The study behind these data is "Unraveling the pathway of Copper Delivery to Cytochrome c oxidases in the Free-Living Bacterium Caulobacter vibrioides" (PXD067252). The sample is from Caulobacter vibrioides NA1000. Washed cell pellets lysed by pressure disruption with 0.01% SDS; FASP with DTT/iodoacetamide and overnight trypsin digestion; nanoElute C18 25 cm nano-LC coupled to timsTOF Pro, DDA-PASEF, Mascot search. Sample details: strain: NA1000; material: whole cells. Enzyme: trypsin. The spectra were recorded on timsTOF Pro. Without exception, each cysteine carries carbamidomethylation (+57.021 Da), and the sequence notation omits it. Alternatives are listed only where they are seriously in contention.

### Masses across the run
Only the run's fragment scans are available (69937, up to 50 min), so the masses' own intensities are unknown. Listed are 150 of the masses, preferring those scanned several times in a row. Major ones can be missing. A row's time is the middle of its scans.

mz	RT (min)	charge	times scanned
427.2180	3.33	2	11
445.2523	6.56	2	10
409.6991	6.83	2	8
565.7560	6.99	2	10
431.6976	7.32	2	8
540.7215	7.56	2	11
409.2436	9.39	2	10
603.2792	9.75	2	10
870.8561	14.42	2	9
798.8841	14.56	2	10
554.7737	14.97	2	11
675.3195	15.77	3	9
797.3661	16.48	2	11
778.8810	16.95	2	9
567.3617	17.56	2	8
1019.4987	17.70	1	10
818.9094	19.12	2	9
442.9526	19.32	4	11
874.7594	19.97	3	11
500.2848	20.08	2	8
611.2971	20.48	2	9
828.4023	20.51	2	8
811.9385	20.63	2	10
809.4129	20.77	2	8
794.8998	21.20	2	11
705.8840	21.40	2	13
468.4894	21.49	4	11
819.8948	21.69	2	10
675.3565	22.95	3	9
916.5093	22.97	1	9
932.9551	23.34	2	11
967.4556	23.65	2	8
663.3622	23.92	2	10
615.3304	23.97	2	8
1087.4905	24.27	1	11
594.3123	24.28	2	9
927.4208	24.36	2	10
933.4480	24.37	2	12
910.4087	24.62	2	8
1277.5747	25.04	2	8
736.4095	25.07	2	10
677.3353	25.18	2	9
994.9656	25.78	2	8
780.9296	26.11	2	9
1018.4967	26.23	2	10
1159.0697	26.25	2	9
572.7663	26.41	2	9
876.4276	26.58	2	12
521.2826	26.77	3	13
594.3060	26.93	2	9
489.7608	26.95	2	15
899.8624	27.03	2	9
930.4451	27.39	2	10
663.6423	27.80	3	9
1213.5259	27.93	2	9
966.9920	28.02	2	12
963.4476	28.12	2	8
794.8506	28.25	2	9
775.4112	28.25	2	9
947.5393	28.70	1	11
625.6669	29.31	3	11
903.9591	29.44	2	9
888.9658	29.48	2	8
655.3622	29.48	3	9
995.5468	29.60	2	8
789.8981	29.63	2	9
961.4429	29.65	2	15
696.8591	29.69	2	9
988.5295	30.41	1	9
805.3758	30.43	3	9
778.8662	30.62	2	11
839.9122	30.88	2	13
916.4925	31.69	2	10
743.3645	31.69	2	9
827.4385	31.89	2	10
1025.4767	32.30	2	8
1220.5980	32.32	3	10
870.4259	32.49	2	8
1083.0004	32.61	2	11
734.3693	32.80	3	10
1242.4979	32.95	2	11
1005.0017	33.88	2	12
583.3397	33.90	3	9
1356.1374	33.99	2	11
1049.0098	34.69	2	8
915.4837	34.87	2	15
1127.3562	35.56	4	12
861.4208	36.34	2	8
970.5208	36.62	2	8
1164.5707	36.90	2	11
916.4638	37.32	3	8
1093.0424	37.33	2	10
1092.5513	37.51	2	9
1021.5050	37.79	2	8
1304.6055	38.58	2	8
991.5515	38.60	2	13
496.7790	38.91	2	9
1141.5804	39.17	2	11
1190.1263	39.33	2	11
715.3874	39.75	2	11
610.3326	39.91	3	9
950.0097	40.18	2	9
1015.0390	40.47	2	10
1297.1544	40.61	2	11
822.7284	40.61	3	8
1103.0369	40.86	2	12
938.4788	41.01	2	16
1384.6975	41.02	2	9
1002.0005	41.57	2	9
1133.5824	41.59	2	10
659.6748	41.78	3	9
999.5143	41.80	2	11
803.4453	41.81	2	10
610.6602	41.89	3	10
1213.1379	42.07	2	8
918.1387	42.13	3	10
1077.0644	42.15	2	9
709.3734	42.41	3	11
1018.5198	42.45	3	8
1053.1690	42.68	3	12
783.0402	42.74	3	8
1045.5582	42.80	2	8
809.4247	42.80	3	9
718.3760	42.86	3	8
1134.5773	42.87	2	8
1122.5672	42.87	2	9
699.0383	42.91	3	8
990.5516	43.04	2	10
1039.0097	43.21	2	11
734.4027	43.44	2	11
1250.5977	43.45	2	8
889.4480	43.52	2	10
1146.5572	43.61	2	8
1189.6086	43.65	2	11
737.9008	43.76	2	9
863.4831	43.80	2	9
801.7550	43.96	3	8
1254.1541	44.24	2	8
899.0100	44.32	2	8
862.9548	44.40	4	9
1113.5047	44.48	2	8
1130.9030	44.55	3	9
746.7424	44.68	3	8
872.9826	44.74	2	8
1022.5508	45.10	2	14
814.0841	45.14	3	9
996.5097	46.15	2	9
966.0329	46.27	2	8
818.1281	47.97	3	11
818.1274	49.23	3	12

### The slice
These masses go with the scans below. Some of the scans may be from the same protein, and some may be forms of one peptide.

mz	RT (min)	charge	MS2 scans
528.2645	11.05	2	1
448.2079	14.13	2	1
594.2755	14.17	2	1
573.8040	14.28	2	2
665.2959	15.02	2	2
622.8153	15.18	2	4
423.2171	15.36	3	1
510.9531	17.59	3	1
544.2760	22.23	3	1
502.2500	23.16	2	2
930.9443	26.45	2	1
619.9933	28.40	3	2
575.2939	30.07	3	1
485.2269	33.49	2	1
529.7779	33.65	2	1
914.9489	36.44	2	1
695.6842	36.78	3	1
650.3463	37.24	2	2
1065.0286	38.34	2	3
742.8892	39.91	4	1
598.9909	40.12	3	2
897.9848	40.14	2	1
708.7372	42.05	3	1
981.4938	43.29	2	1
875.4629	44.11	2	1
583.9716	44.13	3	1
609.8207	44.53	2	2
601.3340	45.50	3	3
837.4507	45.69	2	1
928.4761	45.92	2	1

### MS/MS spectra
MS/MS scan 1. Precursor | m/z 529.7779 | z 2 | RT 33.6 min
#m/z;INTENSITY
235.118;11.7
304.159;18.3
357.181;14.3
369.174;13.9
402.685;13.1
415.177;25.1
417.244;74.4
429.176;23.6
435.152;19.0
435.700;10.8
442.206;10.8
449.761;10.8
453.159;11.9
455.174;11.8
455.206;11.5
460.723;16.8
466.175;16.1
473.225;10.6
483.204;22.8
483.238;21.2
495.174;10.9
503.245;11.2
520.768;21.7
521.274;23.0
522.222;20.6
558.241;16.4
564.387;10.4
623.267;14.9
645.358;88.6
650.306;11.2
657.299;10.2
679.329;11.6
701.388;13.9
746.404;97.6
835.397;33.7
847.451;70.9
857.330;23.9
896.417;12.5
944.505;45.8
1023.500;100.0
Candidate: NPTTDLLER
Chance of being right: 99%
Peak identities:
ion	m/z
y2	304.159
y3	417.244
parent-H2O^2	520.768
parent-H2O^2 M+1	521.274
y5	645.358
y6	746.404
y7	847.451
y8	944.505

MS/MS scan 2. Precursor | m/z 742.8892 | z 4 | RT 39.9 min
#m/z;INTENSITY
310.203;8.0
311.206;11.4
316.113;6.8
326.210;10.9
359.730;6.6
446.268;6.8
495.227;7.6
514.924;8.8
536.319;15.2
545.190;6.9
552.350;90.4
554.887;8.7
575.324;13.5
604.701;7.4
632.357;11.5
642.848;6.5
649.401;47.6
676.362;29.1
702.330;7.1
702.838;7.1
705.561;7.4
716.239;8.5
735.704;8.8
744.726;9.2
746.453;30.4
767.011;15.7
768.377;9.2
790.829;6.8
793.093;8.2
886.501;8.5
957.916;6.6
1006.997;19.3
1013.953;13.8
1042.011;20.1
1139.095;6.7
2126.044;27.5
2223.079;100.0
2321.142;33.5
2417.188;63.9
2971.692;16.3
Candidate: NKPVLPPPGGPDDGDRILDEPLTEALSR
Chance of being right: 90%
Peak identities:
ion	m/z
y4	446.268
b5	552.350
b6	649.401
y6	676.362
b7	746.453
y8	886.501
b20^2	1042.011
y20	2126.044
y21	2223.079
y23	2417.188

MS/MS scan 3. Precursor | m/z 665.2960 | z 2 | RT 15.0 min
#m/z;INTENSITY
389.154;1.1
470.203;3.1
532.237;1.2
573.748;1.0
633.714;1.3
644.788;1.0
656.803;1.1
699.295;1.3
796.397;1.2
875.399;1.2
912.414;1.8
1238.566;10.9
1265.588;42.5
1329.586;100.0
Candidate: M(ox)RDDQTGFSTR
Chance of being right: 60%
Peak identities:
ion	m/z
b4-CH4SO	470.203
y7	796.397
parent	1329.586

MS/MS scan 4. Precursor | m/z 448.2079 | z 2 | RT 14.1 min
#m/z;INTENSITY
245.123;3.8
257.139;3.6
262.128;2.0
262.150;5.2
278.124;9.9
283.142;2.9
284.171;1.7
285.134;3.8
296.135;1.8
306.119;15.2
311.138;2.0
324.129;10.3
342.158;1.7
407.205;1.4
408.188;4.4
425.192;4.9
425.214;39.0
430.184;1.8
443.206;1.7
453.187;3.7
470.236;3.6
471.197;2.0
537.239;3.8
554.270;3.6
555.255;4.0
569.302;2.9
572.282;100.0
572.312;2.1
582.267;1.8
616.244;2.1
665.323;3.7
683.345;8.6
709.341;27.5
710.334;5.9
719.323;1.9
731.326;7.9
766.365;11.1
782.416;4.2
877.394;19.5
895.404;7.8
Candidate: EGHFYSR
Chance of being right: 99%
Peak identities:
ion	m/z
y2-NH3	245.123
internal HF-CO	257.139
y2	262.150
internal FY-CO	283.142
internal HF	285.134
a3	296.135
b3-H2O	306.119
internal FY	311.138
b3	324.129
internal GHF	342.158
y3-H2O	407.205
y3-NH3	408.188
y3	425.214
a4	443.206
b4-H2O	453.187
b4	471.197
y4-H2O	554.270
y4-NH3	555.255
y4	572.282
b5-H2O	616.244
y5	709.341
y6	766.365
parent	895.404
Apparently also in the isolation window: IVNVGEHK [z=2] - y2 284.171, y4 470.236, y5 569.302, y6 683.345, y7 782.416

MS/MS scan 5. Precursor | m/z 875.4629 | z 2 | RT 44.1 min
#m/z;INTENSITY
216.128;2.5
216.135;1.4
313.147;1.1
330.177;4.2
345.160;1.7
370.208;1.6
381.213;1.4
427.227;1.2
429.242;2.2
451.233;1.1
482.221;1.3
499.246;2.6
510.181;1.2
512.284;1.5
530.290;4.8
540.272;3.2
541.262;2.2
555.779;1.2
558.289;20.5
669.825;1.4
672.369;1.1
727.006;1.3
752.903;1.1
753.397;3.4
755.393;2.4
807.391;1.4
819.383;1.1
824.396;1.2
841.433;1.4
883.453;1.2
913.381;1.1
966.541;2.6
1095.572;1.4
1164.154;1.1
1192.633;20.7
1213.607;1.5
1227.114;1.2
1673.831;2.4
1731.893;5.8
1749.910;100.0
Candidate: SKNVEPEVLMESLFK
Chance of being right: 98%
Peak identities:
ion	m/z
b2	216.135
b3-NH3	313.147
b3	330.177
b4	429.242
a5	530.290
b5-H2O	540.272
b5-NH3	541.262
b10-NH3^2	555.779
b5	558.289
b8	883.453
y8	966.541
y9	1095.572
y10	1192.633
parent	1749.910

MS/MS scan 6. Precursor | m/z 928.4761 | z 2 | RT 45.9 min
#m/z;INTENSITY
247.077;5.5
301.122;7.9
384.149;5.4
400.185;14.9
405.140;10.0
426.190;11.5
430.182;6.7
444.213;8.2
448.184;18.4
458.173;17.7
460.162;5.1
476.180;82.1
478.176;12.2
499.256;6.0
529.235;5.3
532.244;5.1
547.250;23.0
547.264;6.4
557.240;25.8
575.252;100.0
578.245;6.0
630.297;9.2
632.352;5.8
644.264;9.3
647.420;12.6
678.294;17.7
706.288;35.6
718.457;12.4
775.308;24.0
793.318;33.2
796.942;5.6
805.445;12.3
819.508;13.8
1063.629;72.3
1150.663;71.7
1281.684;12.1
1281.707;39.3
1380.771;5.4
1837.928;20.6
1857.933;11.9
Candidate: DMTGAVMSPFTAFLVLR
Chance of being right: 99%
Peak identities:
ion	m/z
b2	247.077
b4	405.140
a5	448.184
b5-H2O	458.173
b5	476.180
a6	547.250
b6-H2O	557.240
b6	575.252
y11-H2O^2	632.352
y5	647.420
a7	678.294
b7	706.288
y6	718.457
b8-H2O	775.308
b8	793.318
y15-NH3^2	796.942
y15^2	805.445
y7	819.508
y9	1063.629
y10	1150.663
y11	1281.707
y12	1380.771

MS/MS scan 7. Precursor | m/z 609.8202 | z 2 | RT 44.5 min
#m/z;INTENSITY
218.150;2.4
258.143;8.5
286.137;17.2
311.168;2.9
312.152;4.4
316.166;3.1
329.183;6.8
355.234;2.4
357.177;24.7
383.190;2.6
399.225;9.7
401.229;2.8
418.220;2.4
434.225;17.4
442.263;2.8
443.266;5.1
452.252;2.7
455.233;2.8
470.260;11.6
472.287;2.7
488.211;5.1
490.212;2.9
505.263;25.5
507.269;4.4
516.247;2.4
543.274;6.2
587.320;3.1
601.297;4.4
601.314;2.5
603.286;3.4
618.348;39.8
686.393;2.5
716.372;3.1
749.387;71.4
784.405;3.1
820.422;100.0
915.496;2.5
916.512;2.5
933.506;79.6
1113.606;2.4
Candidate: DGILAMLASEAK
Chance of being right: 99%
Peak identities:
ion	m/z
y2	218.150
a3	258.143
b3	286.137
y3-H2O	329.183
internal GILA	355.234
b4	399.225
y4	434.225
a5	442.263
b5-H2O	452.252
b5	470.260
y5	505.263
b6	601.297
parent-NH3^2	601.314
y6	618.348
y7	749.387
y8	820.422
y9-H2O	915.496
y9	933.506

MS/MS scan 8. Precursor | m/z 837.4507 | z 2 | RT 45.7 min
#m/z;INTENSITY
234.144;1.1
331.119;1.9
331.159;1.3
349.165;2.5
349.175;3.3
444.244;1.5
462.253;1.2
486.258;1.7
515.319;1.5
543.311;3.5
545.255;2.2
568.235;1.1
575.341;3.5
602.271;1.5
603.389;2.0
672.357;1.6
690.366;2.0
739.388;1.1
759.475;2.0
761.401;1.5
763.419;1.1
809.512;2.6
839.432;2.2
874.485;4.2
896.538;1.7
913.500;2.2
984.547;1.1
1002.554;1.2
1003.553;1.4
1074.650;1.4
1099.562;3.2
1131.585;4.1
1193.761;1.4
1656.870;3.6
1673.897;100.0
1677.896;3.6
Candidate: KSDLVEQLADLIDSK
Chance of being right: 99%
Peak identities:
ion	m/z
y2	234.144
b3	331.159
y3	349.175
b4	444.244
y4	462.253
a5	515.319
b5	543.311
y5	575.341
b6	672.357
y6	690.366
y7	761.401
y8	874.485
b8	913.500
b9	984.547
y9	1002.554
y9 M+1	1003.553
b10	1099.562
y10	1131.585
parent	1673.897

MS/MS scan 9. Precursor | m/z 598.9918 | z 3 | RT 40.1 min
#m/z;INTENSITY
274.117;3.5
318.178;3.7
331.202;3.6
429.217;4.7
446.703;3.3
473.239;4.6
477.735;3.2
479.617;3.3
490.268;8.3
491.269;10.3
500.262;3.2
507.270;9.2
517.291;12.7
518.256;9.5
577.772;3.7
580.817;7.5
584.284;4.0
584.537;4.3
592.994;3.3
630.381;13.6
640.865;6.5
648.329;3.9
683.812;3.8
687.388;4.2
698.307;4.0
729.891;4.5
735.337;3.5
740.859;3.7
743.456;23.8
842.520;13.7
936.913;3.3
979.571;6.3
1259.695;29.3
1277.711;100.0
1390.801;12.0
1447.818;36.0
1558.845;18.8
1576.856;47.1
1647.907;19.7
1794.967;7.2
Candidate: FAEGLPSNHVLLWGVR
Chance of being right: 99%
Peak identities:
ion	m/z
a5	490.268
y4-NH3	500.262
y4	517.291
b5	518.256
parent-H2O^3	592.994
y5	630.381
y12-NH3^2	687.388
y6	743.456
y7	842.520
y8	979.571
y11-H2O	1259.695
y11	1277.711
y12	1390.801
y13	1447.818
y14-H2O	1558.845
y14	1576.856
y15	1647.907
parent	1794.967

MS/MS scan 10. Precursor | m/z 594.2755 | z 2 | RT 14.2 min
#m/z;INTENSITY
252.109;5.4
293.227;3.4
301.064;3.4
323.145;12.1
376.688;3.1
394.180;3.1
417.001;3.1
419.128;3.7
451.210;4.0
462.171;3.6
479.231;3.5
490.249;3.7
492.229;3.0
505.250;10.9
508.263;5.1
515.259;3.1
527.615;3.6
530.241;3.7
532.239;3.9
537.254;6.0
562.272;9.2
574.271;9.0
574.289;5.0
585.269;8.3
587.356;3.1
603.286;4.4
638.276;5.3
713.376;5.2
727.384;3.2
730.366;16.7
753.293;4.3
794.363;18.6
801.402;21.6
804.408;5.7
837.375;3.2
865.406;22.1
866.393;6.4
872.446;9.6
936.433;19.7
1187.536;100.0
Candidate: GGHAAGVAM(ox)MNR
Chance of being right: 50%
Next best: GGHAAGVAMM(ox)NR, 45%
Peak identities for the first candidate:
ion	m/z
b3	252.109
b4	323.145
b5	394.180
b6	451.210
y10-CH4SO^2	505.250
y10^2	537.254
parent-CH4SO^2	562.272
parent-H2O^2	585.269
y5	638.276
y7-CH4SO	730.366
y7	794.363
y8-CH4SO	801.402
y8	865.406
y9	936.433
parent	1187.536

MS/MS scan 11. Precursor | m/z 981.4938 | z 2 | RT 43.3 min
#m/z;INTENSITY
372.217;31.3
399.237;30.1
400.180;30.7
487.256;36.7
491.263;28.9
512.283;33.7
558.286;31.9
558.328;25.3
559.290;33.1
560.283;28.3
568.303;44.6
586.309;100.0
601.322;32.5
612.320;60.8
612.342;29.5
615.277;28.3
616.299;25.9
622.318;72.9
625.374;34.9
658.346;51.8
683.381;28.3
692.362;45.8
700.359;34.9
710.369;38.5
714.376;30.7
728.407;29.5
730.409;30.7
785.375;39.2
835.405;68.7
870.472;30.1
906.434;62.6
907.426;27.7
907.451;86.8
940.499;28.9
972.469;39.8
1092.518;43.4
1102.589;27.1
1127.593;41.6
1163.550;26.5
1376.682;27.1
Candidate: VSTGGALAAAAWAGFDAAAQR
Chance of being right: 90%
Peak identities:
ion	m/z
a7	558.328
b7-H2O	568.303
b7	586.309
b9	728.407
y8	835.405
b11	870.472
y9	906.434
y10	1092.518
b13	1127.593
y11	1163.550
y14	1376.682

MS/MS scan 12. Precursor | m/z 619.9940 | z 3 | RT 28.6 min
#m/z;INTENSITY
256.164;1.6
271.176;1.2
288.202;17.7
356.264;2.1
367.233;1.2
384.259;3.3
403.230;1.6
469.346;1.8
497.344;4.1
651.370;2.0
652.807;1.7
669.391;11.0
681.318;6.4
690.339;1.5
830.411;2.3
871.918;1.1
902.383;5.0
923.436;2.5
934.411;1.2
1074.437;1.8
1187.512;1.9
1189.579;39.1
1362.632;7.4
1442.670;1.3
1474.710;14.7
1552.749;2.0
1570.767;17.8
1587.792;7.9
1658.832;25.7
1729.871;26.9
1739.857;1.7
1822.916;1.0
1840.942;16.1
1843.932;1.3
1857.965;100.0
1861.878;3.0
Candidate: KAALLGDVRDESAEDIR
Chance of being right: 99%
Peak identities:
ion	m/z
internal AAL	256.164
b3	271.176
y2	288.202
a4	356.264
b4-NH3	367.233
b4	384.259
y3	403.230
a5	469.346
b5	497.344
y11^2	652.807
b7	669.391
y12^2	681.318
y6	690.339
y8	934.411
y10	1189.579
y13	1474.710
b15-H2O	1552.749
b15	1570.767
y14	1587.792
y15	1658.832
y16	1729.871
parent	1857.965

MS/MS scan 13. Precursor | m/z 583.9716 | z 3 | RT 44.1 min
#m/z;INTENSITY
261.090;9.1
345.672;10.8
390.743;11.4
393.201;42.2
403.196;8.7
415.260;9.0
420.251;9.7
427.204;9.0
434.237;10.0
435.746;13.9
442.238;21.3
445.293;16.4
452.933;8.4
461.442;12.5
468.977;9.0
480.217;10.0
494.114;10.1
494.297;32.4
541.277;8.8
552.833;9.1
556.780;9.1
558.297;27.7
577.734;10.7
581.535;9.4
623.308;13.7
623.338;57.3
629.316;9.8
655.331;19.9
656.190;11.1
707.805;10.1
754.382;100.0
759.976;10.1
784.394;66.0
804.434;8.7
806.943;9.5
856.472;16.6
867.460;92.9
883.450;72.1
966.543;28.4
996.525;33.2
Same neutral mass as scan 5, at another charge and at about the same time. Recurring here: that scan's b5, b8 and y8.
Candidate: SKNVEPEVLMESLFK
Chance of being right: 99%
Peak identities:
ion	m/z
internal ME	261.090
y7^2	434.237
b8^2	442.238
y4	494.297
b5	558.297
y5	623.338
b6	655.331
y6	754.382
b7	784.394
y7	867.460
b8	883.450
y8	966.543
b9	996.525

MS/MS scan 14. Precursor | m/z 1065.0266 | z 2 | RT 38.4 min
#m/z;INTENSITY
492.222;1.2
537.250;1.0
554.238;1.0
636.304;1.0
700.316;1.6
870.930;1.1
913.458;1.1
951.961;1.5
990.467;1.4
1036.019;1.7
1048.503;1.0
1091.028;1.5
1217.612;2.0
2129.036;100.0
Candidate: YLGGHGDLVGGIAAGGIEDMAR
Chance of being right: 60%
Peak identities:
ion	m/z
y4	492.222
b7	700.316
y10	990.467
y13	1217.612
parent	2129.036

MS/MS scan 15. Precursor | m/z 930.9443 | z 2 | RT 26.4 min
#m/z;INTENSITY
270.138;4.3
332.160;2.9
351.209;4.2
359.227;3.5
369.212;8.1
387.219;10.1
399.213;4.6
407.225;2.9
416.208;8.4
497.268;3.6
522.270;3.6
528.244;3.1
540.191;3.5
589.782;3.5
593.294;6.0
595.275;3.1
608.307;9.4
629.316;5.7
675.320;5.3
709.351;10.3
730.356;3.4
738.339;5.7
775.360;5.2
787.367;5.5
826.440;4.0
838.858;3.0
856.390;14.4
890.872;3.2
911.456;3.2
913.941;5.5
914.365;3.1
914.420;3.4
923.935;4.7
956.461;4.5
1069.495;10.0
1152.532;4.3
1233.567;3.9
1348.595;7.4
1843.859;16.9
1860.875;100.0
Candidate: VSTVQNYNVM(ox)TSNLM(ox)K
Chance of being right: 99%
Peak identities:
ion	m/z
a4	359.227
b4-H2O	369.212
b4	387.219
y3	407.225
b5-H2O	497.268
y5	608.307
b6	629.316
y6	709.351
b7-NH3	775.360
y13^2	787.367
y7	856.390
y9	1069.495
b10	1152.532
parent	1860.875

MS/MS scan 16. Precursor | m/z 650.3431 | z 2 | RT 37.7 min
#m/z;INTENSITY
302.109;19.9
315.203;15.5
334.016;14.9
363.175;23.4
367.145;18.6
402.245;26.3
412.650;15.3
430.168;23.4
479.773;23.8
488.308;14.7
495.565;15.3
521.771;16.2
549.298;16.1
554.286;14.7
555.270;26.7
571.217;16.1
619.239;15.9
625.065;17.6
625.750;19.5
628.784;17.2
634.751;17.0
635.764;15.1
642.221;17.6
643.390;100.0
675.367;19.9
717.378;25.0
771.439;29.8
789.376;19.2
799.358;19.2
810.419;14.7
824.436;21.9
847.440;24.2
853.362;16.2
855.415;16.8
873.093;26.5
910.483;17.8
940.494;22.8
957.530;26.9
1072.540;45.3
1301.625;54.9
Candidate: GAVDWQAAVGGLR
Chance of being right: 99%
Peak identities:
ion	m/z
y4	402.245
internal DWQ	430.168
y7	643.390
y8	771.439
b8	799.358
y9-NH3	940.494
y9	957.530
y10	1072.540

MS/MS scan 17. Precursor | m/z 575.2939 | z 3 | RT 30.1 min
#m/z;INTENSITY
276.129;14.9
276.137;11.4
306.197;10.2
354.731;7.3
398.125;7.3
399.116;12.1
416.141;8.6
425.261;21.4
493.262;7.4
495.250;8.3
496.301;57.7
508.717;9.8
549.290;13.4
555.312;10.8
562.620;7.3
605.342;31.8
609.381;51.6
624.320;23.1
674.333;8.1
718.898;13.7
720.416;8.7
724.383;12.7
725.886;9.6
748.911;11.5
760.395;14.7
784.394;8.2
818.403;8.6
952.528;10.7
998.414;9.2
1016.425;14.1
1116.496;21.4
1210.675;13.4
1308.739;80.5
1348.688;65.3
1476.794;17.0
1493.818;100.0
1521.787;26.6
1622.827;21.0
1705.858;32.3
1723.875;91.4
Candidate: DDGQVTRDEVIAHLR
Chance of being right: 99%
Peak identities:
ion	m/z
y6^2	354.731
b4-H2O	398.125
b4-NH3	399.116
b4	416.141
y3	425.261
y4	496.301
b9^2	508.717
y10^2	605.342
y5	609.381
y12^2	718.898
y8	952.528
b9-H2O	998.414
b9	1016.425
y11	1308.739
y13-NH3	1476.794
y13	1493.818
parent	1723.875

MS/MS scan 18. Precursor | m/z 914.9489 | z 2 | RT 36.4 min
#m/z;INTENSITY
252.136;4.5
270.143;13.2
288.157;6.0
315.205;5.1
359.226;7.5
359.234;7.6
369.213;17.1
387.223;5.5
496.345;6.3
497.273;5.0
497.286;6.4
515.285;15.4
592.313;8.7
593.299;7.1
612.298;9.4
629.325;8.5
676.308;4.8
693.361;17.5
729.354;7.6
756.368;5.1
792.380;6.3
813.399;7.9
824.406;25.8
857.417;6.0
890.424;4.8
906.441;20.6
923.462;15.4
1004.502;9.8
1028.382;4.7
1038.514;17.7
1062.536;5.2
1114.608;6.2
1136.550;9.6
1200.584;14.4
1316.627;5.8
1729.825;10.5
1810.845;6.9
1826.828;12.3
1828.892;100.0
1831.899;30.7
Relative to scan 15, this peptide measures about 31.99 Da lighter. Recurring here: scan 15's b4 and b6. Shifted by that mass: that scan's y7 to 824.406.
Candidate: VSTVQNYNVMTSNLMK
Chance of being right: 99%
Peak identities:
ion	m/z
b3-H2O	270.143
b3	288.157
b4-H2O	369.213
b4	387.223
b5-H2O	497.273
b5	515.285
y5	592.313
b6-NH3	612.298
b6	629.325
y6	693.361
b7	792.380
y14-NH3^2	813.399
y7	824.406
b8	906.441
y8	923.462
b10	1136.550
y10	1200.584
y15	1729.825
parent	1828.892

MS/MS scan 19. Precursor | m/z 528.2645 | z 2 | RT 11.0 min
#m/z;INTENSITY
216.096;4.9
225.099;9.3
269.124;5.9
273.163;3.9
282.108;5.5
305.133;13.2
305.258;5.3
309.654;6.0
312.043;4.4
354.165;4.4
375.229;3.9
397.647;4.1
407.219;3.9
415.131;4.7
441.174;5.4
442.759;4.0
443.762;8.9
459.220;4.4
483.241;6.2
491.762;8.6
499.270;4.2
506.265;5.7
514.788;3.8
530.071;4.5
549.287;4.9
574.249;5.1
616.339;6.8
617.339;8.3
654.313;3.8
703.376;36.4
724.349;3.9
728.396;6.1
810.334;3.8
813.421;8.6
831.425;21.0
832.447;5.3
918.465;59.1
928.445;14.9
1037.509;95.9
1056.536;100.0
Candidate: HSQSAQ(deam)AVAR
Chance of being right: 75%
Peak identities:
ion	m/z
b2	225.099
y8-H2O^2	407.219
y6	616.339
y7	703.376
y8-H2O	813.421
y8	831.425
y9	918.465

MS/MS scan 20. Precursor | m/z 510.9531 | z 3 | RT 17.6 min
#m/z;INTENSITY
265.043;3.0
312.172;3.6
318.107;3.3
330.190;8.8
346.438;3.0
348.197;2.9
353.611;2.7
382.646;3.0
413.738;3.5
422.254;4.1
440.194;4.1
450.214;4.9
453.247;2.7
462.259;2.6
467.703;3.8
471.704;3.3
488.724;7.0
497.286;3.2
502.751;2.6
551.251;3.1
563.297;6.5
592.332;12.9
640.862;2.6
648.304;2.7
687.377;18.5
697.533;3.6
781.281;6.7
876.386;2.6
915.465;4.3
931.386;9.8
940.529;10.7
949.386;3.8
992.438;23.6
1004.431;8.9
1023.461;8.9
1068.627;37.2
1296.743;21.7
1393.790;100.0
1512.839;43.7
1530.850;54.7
Candidate: HPLDKPRPTGVTGR
Chance of being right: 90%
Peak identities:
ion	m/z
b3-H2O	330.190
b3	348.197
b7-H2O^2	413.738
b8-H2O^2	462.259
internal DKPR	497.286
y11^2	592.332
y7	687.377
y9	940.529
y10	1068.627
y12	1296.743
y13	1393.790
parent	1530.850

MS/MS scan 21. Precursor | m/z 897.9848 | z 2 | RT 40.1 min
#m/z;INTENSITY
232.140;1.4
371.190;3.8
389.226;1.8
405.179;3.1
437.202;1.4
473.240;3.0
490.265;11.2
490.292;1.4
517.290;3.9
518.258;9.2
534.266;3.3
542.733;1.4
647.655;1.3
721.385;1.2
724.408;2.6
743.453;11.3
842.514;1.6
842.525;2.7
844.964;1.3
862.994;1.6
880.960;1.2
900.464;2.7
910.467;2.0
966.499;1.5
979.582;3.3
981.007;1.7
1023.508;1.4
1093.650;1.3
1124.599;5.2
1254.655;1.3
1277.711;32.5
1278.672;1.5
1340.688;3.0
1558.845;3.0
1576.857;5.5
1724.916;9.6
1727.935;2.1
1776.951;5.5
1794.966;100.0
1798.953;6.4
The same neutral mass as scan 9, at another charge and at about the same time. The peaks in common include that scan's b5, y4, y6, y7, y8, y11 and y14.
Candidate: FAEGLPSNHVLLWGVR
Chance of being right: 99%
Peak identities:
ion	m/z
internal AEGL	371.190
b4	405.179
a5	490.265
y8^2	490.292
y4	517.290
b5	518.258
y13^2	724.408
y6	743.453
y7	842.525
y8	979.582
y11	1277.711
b12	1278.672
y14-H2O	1558.845
y14	1576.857
parent	1794.966

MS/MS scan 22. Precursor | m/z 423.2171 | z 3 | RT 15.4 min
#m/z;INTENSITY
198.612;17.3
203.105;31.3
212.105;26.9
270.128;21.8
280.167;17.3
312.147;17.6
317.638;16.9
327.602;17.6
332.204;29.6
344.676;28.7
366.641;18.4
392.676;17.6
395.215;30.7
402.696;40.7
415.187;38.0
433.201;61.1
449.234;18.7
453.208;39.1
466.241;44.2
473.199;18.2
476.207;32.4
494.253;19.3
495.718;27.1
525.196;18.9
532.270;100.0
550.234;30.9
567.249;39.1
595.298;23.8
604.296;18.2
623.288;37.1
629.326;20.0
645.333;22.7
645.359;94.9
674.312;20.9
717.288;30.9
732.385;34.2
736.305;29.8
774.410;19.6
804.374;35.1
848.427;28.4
Candidate: REHAELVEER
Chance of being right: 99%
Peak identities:
ion	m/z
b3-H2O^2	203.105
b3^2	212.105
b5^2	312.147
a3	395.215
y3-H2O	415.187
y3	433.201
b4	494.253
y4	532.270
b5	623.288
y5	645.359
y6	774.410

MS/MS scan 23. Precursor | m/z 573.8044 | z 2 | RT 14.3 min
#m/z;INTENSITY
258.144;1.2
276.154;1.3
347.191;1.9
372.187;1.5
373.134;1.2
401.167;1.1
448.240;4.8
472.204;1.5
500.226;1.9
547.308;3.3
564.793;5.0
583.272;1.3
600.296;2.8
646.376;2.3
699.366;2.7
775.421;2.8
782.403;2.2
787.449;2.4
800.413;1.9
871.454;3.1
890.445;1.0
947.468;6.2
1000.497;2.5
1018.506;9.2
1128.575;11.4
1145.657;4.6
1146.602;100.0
Candidate: not identified

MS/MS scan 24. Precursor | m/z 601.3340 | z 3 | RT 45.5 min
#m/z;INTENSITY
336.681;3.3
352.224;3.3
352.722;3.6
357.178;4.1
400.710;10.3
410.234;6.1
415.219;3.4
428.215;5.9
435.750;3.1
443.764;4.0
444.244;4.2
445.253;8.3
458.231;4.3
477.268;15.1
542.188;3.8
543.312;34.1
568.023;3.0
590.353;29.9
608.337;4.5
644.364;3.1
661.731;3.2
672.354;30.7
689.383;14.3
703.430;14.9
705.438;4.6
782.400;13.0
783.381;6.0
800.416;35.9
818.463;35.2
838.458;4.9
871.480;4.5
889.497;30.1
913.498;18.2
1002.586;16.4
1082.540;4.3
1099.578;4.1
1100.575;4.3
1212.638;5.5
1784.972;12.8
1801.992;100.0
Relative to scan 8, the neutral mass is about 128.09 Da heavier. The peaks in common include scan 8's b4, b5, b6, b8 and b10. Shifted by that mass: that scan's y3 to 477.268 (y4 here), y4 to 590.353 (y5 here), y5 to 703.430 (y6 here), y6 to 818.463 (y7 here), y7 to 889.497 (y8 here).
Candidate: KSDLVEQLADLIDSKK
Chance of being right: 99%
Peak identities:
ion	m/z
b6^2	336.681
y6^2	352.224
internal VEQ	357.178
b7^2	400.710
internal SDLV	415.219
internal QLAD	428.215
b4	444.244
y8^2	445.253
y4	477.268
b5	543.312
y5	590.353
a6	644.364
b6	672.354
y6	703.430
b7-H2O	782.400
b7-NH3	783.381
b7	800.416
y7	818.463
y8-H2O	871.480
y8	889.497
b8	913.498
y9	1002.586
b10-NH3	1082.540
b10	1099.578
b10 M+1	1100.575
b11	1212.638
parent	1801.992

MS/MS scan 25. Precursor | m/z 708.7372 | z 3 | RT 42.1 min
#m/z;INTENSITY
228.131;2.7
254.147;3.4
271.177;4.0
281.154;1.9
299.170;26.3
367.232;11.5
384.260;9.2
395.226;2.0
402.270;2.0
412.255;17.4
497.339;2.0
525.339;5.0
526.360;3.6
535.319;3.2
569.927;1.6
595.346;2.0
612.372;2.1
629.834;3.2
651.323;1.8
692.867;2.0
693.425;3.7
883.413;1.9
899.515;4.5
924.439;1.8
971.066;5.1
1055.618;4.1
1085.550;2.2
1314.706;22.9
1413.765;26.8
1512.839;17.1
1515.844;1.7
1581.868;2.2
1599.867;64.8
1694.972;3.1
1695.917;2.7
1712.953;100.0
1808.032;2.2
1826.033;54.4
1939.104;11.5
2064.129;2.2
Candidate: ANLILSVVGSDRPGLTEALAK
Chance of being right: 99%
Peak identities:
ion	m/z
a3	271.177
b3	299.170
y4-H2O	384.260
b4-NH3	395.226
y4	402.270
b4	412.255
b5	525.339
b6-NH3	595.346
b6	612.372
b7-H2O	693.425
y9	899.515
y10	1055.618
y13	1314.706
y14	1413.765
y15	1512.839
y16-H2O	1581.868
y16	1599.867
y17-NH3	1695.917
y17	1712.953
y18-H2O	1808.032
y18	1826.033
y19	1939.104

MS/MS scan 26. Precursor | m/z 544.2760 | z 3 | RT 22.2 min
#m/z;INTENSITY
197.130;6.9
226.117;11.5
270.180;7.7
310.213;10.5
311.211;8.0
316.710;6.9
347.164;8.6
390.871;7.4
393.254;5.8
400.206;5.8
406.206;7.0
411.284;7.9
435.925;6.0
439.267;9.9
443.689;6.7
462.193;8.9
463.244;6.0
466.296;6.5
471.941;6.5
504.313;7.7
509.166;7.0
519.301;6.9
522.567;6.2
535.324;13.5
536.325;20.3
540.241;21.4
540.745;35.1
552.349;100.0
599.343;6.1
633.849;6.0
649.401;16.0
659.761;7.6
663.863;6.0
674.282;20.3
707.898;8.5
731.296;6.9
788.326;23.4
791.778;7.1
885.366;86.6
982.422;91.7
Relative to scan 2, this peptide measures about 1337.72 Da lighter. The peaks in common include that scan's b5 and b6. Shifted by that mass: that scan's y20 to 788.326 (y8 here), y21 to 885.366 (y9 here).
Candidate: NKPVLPPPGGPDDGDR
Chance of being right: 99%
Peak identities:
ion	m/z
internal PV	197.130
b2-NH3	226.117
internal PVL	310.213
y3	347.164
internal PPPGG	406.206
b4	439.267
y4	462.193
b5-NH3	535.324
y11^2	540.241
b5	552.349
b6	649.401
y6	674.282
y7	731.296
y8	788.326
y9	885.366
y10	982.422

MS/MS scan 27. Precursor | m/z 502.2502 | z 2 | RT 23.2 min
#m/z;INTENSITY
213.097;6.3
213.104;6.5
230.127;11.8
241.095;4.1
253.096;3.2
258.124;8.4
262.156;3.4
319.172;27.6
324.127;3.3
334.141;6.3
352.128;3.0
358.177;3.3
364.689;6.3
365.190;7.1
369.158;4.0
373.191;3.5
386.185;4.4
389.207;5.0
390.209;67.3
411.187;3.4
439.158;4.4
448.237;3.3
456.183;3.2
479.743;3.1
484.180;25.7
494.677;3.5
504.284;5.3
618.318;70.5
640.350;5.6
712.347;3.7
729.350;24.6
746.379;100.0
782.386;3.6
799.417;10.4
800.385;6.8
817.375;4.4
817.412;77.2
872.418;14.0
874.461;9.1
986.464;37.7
Candidate: unidentified

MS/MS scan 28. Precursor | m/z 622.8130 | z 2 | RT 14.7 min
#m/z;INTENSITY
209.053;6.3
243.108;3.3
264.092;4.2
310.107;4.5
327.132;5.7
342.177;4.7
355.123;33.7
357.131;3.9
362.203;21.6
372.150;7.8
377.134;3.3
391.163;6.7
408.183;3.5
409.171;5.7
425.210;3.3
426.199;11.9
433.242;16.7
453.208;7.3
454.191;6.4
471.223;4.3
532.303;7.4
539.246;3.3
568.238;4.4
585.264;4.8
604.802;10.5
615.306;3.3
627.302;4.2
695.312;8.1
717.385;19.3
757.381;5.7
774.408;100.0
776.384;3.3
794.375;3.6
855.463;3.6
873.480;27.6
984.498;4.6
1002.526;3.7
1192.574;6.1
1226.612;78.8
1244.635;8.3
Candidate: QNEVGGQVASQK
Chance of being right: 99%
Peak identities:
ion	m/z
b2	243.108
internal VGGQ	342.177
b3-NH3	355.123
y3	362.203
b3	372.150
y4	433.242
b4-H2O	453.208
b4-NH3	454.191
b4	471.223
y5	532.303
b6-NH3	568.238
b6	585.264
b7-H2O	695.312
y7	717.385
y8-NH3	757.381
y8	774.408
b8-H2O	794.375
y9-H2O	855.463
y9	873.480
y10-H2O	984.498
y10	1002.526

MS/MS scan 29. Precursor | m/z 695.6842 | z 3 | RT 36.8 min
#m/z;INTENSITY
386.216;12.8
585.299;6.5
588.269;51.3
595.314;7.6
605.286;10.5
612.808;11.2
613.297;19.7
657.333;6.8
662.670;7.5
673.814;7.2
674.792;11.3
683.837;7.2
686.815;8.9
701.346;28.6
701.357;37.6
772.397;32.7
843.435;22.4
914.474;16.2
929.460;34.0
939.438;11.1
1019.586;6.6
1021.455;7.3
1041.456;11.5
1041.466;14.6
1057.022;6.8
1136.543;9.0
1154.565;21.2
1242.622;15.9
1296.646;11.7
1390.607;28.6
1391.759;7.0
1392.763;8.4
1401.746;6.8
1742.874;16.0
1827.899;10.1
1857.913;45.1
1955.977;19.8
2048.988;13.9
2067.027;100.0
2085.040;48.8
Candidate: QVDMTRPETLAAAISDQT(-h2o)R
Chance of being right: 70%
Next best: QVDMTRPETLAAAIS(-h2o)DQTR, 10%; QVDMTRPETLAAAISD(-h2o)QTR, 5%
Peak identities for the first candidate:
ion	m/z
y3	386.216
y5	588.269
b11-H2O^2	612.808
b11-NH3^2	613.297
b12^2	657.333
b13-H2O^2	683.837
y6	701.357
y7	772.397
y8	843.435
y9	914.474
y17^2	929.460
b8-H2O	939.438
b9-NH3	1041.466
b10-NH3	1154.565
b11	1242.622
b12-NH3	1296.646
y16	1742.874
b17	1827.899
y17	1857.913
parent	2085.040

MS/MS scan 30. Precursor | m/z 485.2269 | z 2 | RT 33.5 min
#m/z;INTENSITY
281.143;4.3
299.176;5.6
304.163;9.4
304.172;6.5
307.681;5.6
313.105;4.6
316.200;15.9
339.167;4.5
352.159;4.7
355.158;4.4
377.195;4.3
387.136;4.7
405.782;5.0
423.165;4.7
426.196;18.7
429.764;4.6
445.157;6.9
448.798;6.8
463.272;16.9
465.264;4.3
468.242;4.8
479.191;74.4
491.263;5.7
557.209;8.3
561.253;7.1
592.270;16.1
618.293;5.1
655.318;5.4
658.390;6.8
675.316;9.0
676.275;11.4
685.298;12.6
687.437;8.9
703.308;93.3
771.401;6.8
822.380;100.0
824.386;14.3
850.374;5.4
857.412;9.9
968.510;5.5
Candidate: FFT(-h2o)LGCDK
Chance of being right: 90%
Peak identities:
ion	m/z
a4	463.272
y4	479.191
b4	491.263
y5	592.270
y6	675.316
y7	822.380

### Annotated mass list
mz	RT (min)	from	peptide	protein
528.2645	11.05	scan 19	HSQSAQ(deam)AVAR (uncertain)	L-methionine gamma-lyase (A0A0H3CCV9), if the peptide is right
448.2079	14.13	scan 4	EGHFYSR	L-methionine gamma-lyase (A0A0H3CCV9)
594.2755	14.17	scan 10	GGHAAGVAM(ox)MNR (site uncertain)	L-methionine gamma-lyase (A0A0H3CCV9)
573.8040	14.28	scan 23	not assigned	-
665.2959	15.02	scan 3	M(ox)RDDQTGFSTR (uncertain)	L-methionine gamma-lyase (A0A0H3CCV9), if the peptide is right
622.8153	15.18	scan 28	QNEVGGQVASQK	flgL
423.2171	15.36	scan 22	REHAELVEER	parC
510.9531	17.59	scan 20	HPLDKPRPTGVTGR	parC
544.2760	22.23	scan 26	NKPVLPPPGGPDDGDR	parC
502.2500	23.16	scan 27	not assigned	-
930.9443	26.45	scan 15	VSTVQNYNVM(ox)TSNLM(ox)K	flgL
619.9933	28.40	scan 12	KAALLGDVRDESAEDIR	parC
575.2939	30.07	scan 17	DDGQVTRDEVIAHLR	PEP phosphonomutase related enzyme (A0A0H3CAU0)
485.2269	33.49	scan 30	FFT(-h2o)LGCDK	parC
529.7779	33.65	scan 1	NPTTDLLER	L-methionine gamma-lyase (A0A0H3CCV9)
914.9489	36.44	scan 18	VSTVQNYNVMTSNLMK	flgL
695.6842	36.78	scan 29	QVDMTRPETLAAAISDQT(-h2o)R (site uncertain)	L-methionine gamma-lyase (A0A0H3CCV9)
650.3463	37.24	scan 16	GAVDWQAAVGGLR	Uncharacterized protein (A0A0H3C8X8)
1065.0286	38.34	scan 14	YLGGHGDLVGGIAAGGIEDMAR (uncertain)	L-methionine gamma-lyase (A0A0H3CCV9), if the peptide is right
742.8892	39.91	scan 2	NKPVLPPPGGPDDGDRILDEPLTEALSR	parC
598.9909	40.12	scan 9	FAEGLPSNHVLLWGVR	ATP-dependent protease subunit (A0A0H3C846)
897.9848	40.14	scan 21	FAEGLPSNHVLLWGVR	ATP-dependent protease subunit (A0A0H3C846)
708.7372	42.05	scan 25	ANLILSVVGSDRPGLTEALAK	Phosphoserine phosphatase (A0A0H3CE17)
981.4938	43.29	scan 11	VSTGGALAAAAWAGFDAAAQR	PEP phosphonomutase related enzyme (A0A0H3CAU0)
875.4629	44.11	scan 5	SKNVEPEVLMESLFK	parC
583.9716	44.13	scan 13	SKNVEPEVLMESLFK	parC
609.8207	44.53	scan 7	DGILAMLASEAK	parC
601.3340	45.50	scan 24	KSDLVEQLADLIDSKK	parC
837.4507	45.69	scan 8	KSDLVEQLADLIDSK	parC
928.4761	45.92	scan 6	DMTGAVMSPFTAFLVLR	L-methionine gamma-lyase (A0A0H3CCV9)

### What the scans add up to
- Scans 1, 4, 6, 10 and 29: 5 peptides of L-methionine gamma-lyase (CCNA_03271, A0A0H3CCV9). These scans cover residues 53-59, 62-70, 132-150, 239-255 and 318-329 of its 401 residues. Scans 3, 14 and 19 may belong here too.
- Scans 2, 5, 7, 8, 12, 13, 20, 22, 24, 26 and 30: 10 peptides of DNA topoisomerase 4 subunit A (parC, O54478). These scans cover residues 2-29, 280-311, 318-332, 450-471, 492-505 and 581-588 of its 759 residues.
- Scans 11 and 17: 2 peptides of PEP phosphonomutase related enzyme (CCNA_01980, A0A0H3CAU0). These scans cover residues 57-71 and 224-244 of its 255 residues.
- Scans 15, 18 and 28: 2 peptides of Flagellar hook-associated protein FlgL (flgL, A0A0H3C873). These scans cover residues 4-19 and 24-35 of its 307 residues.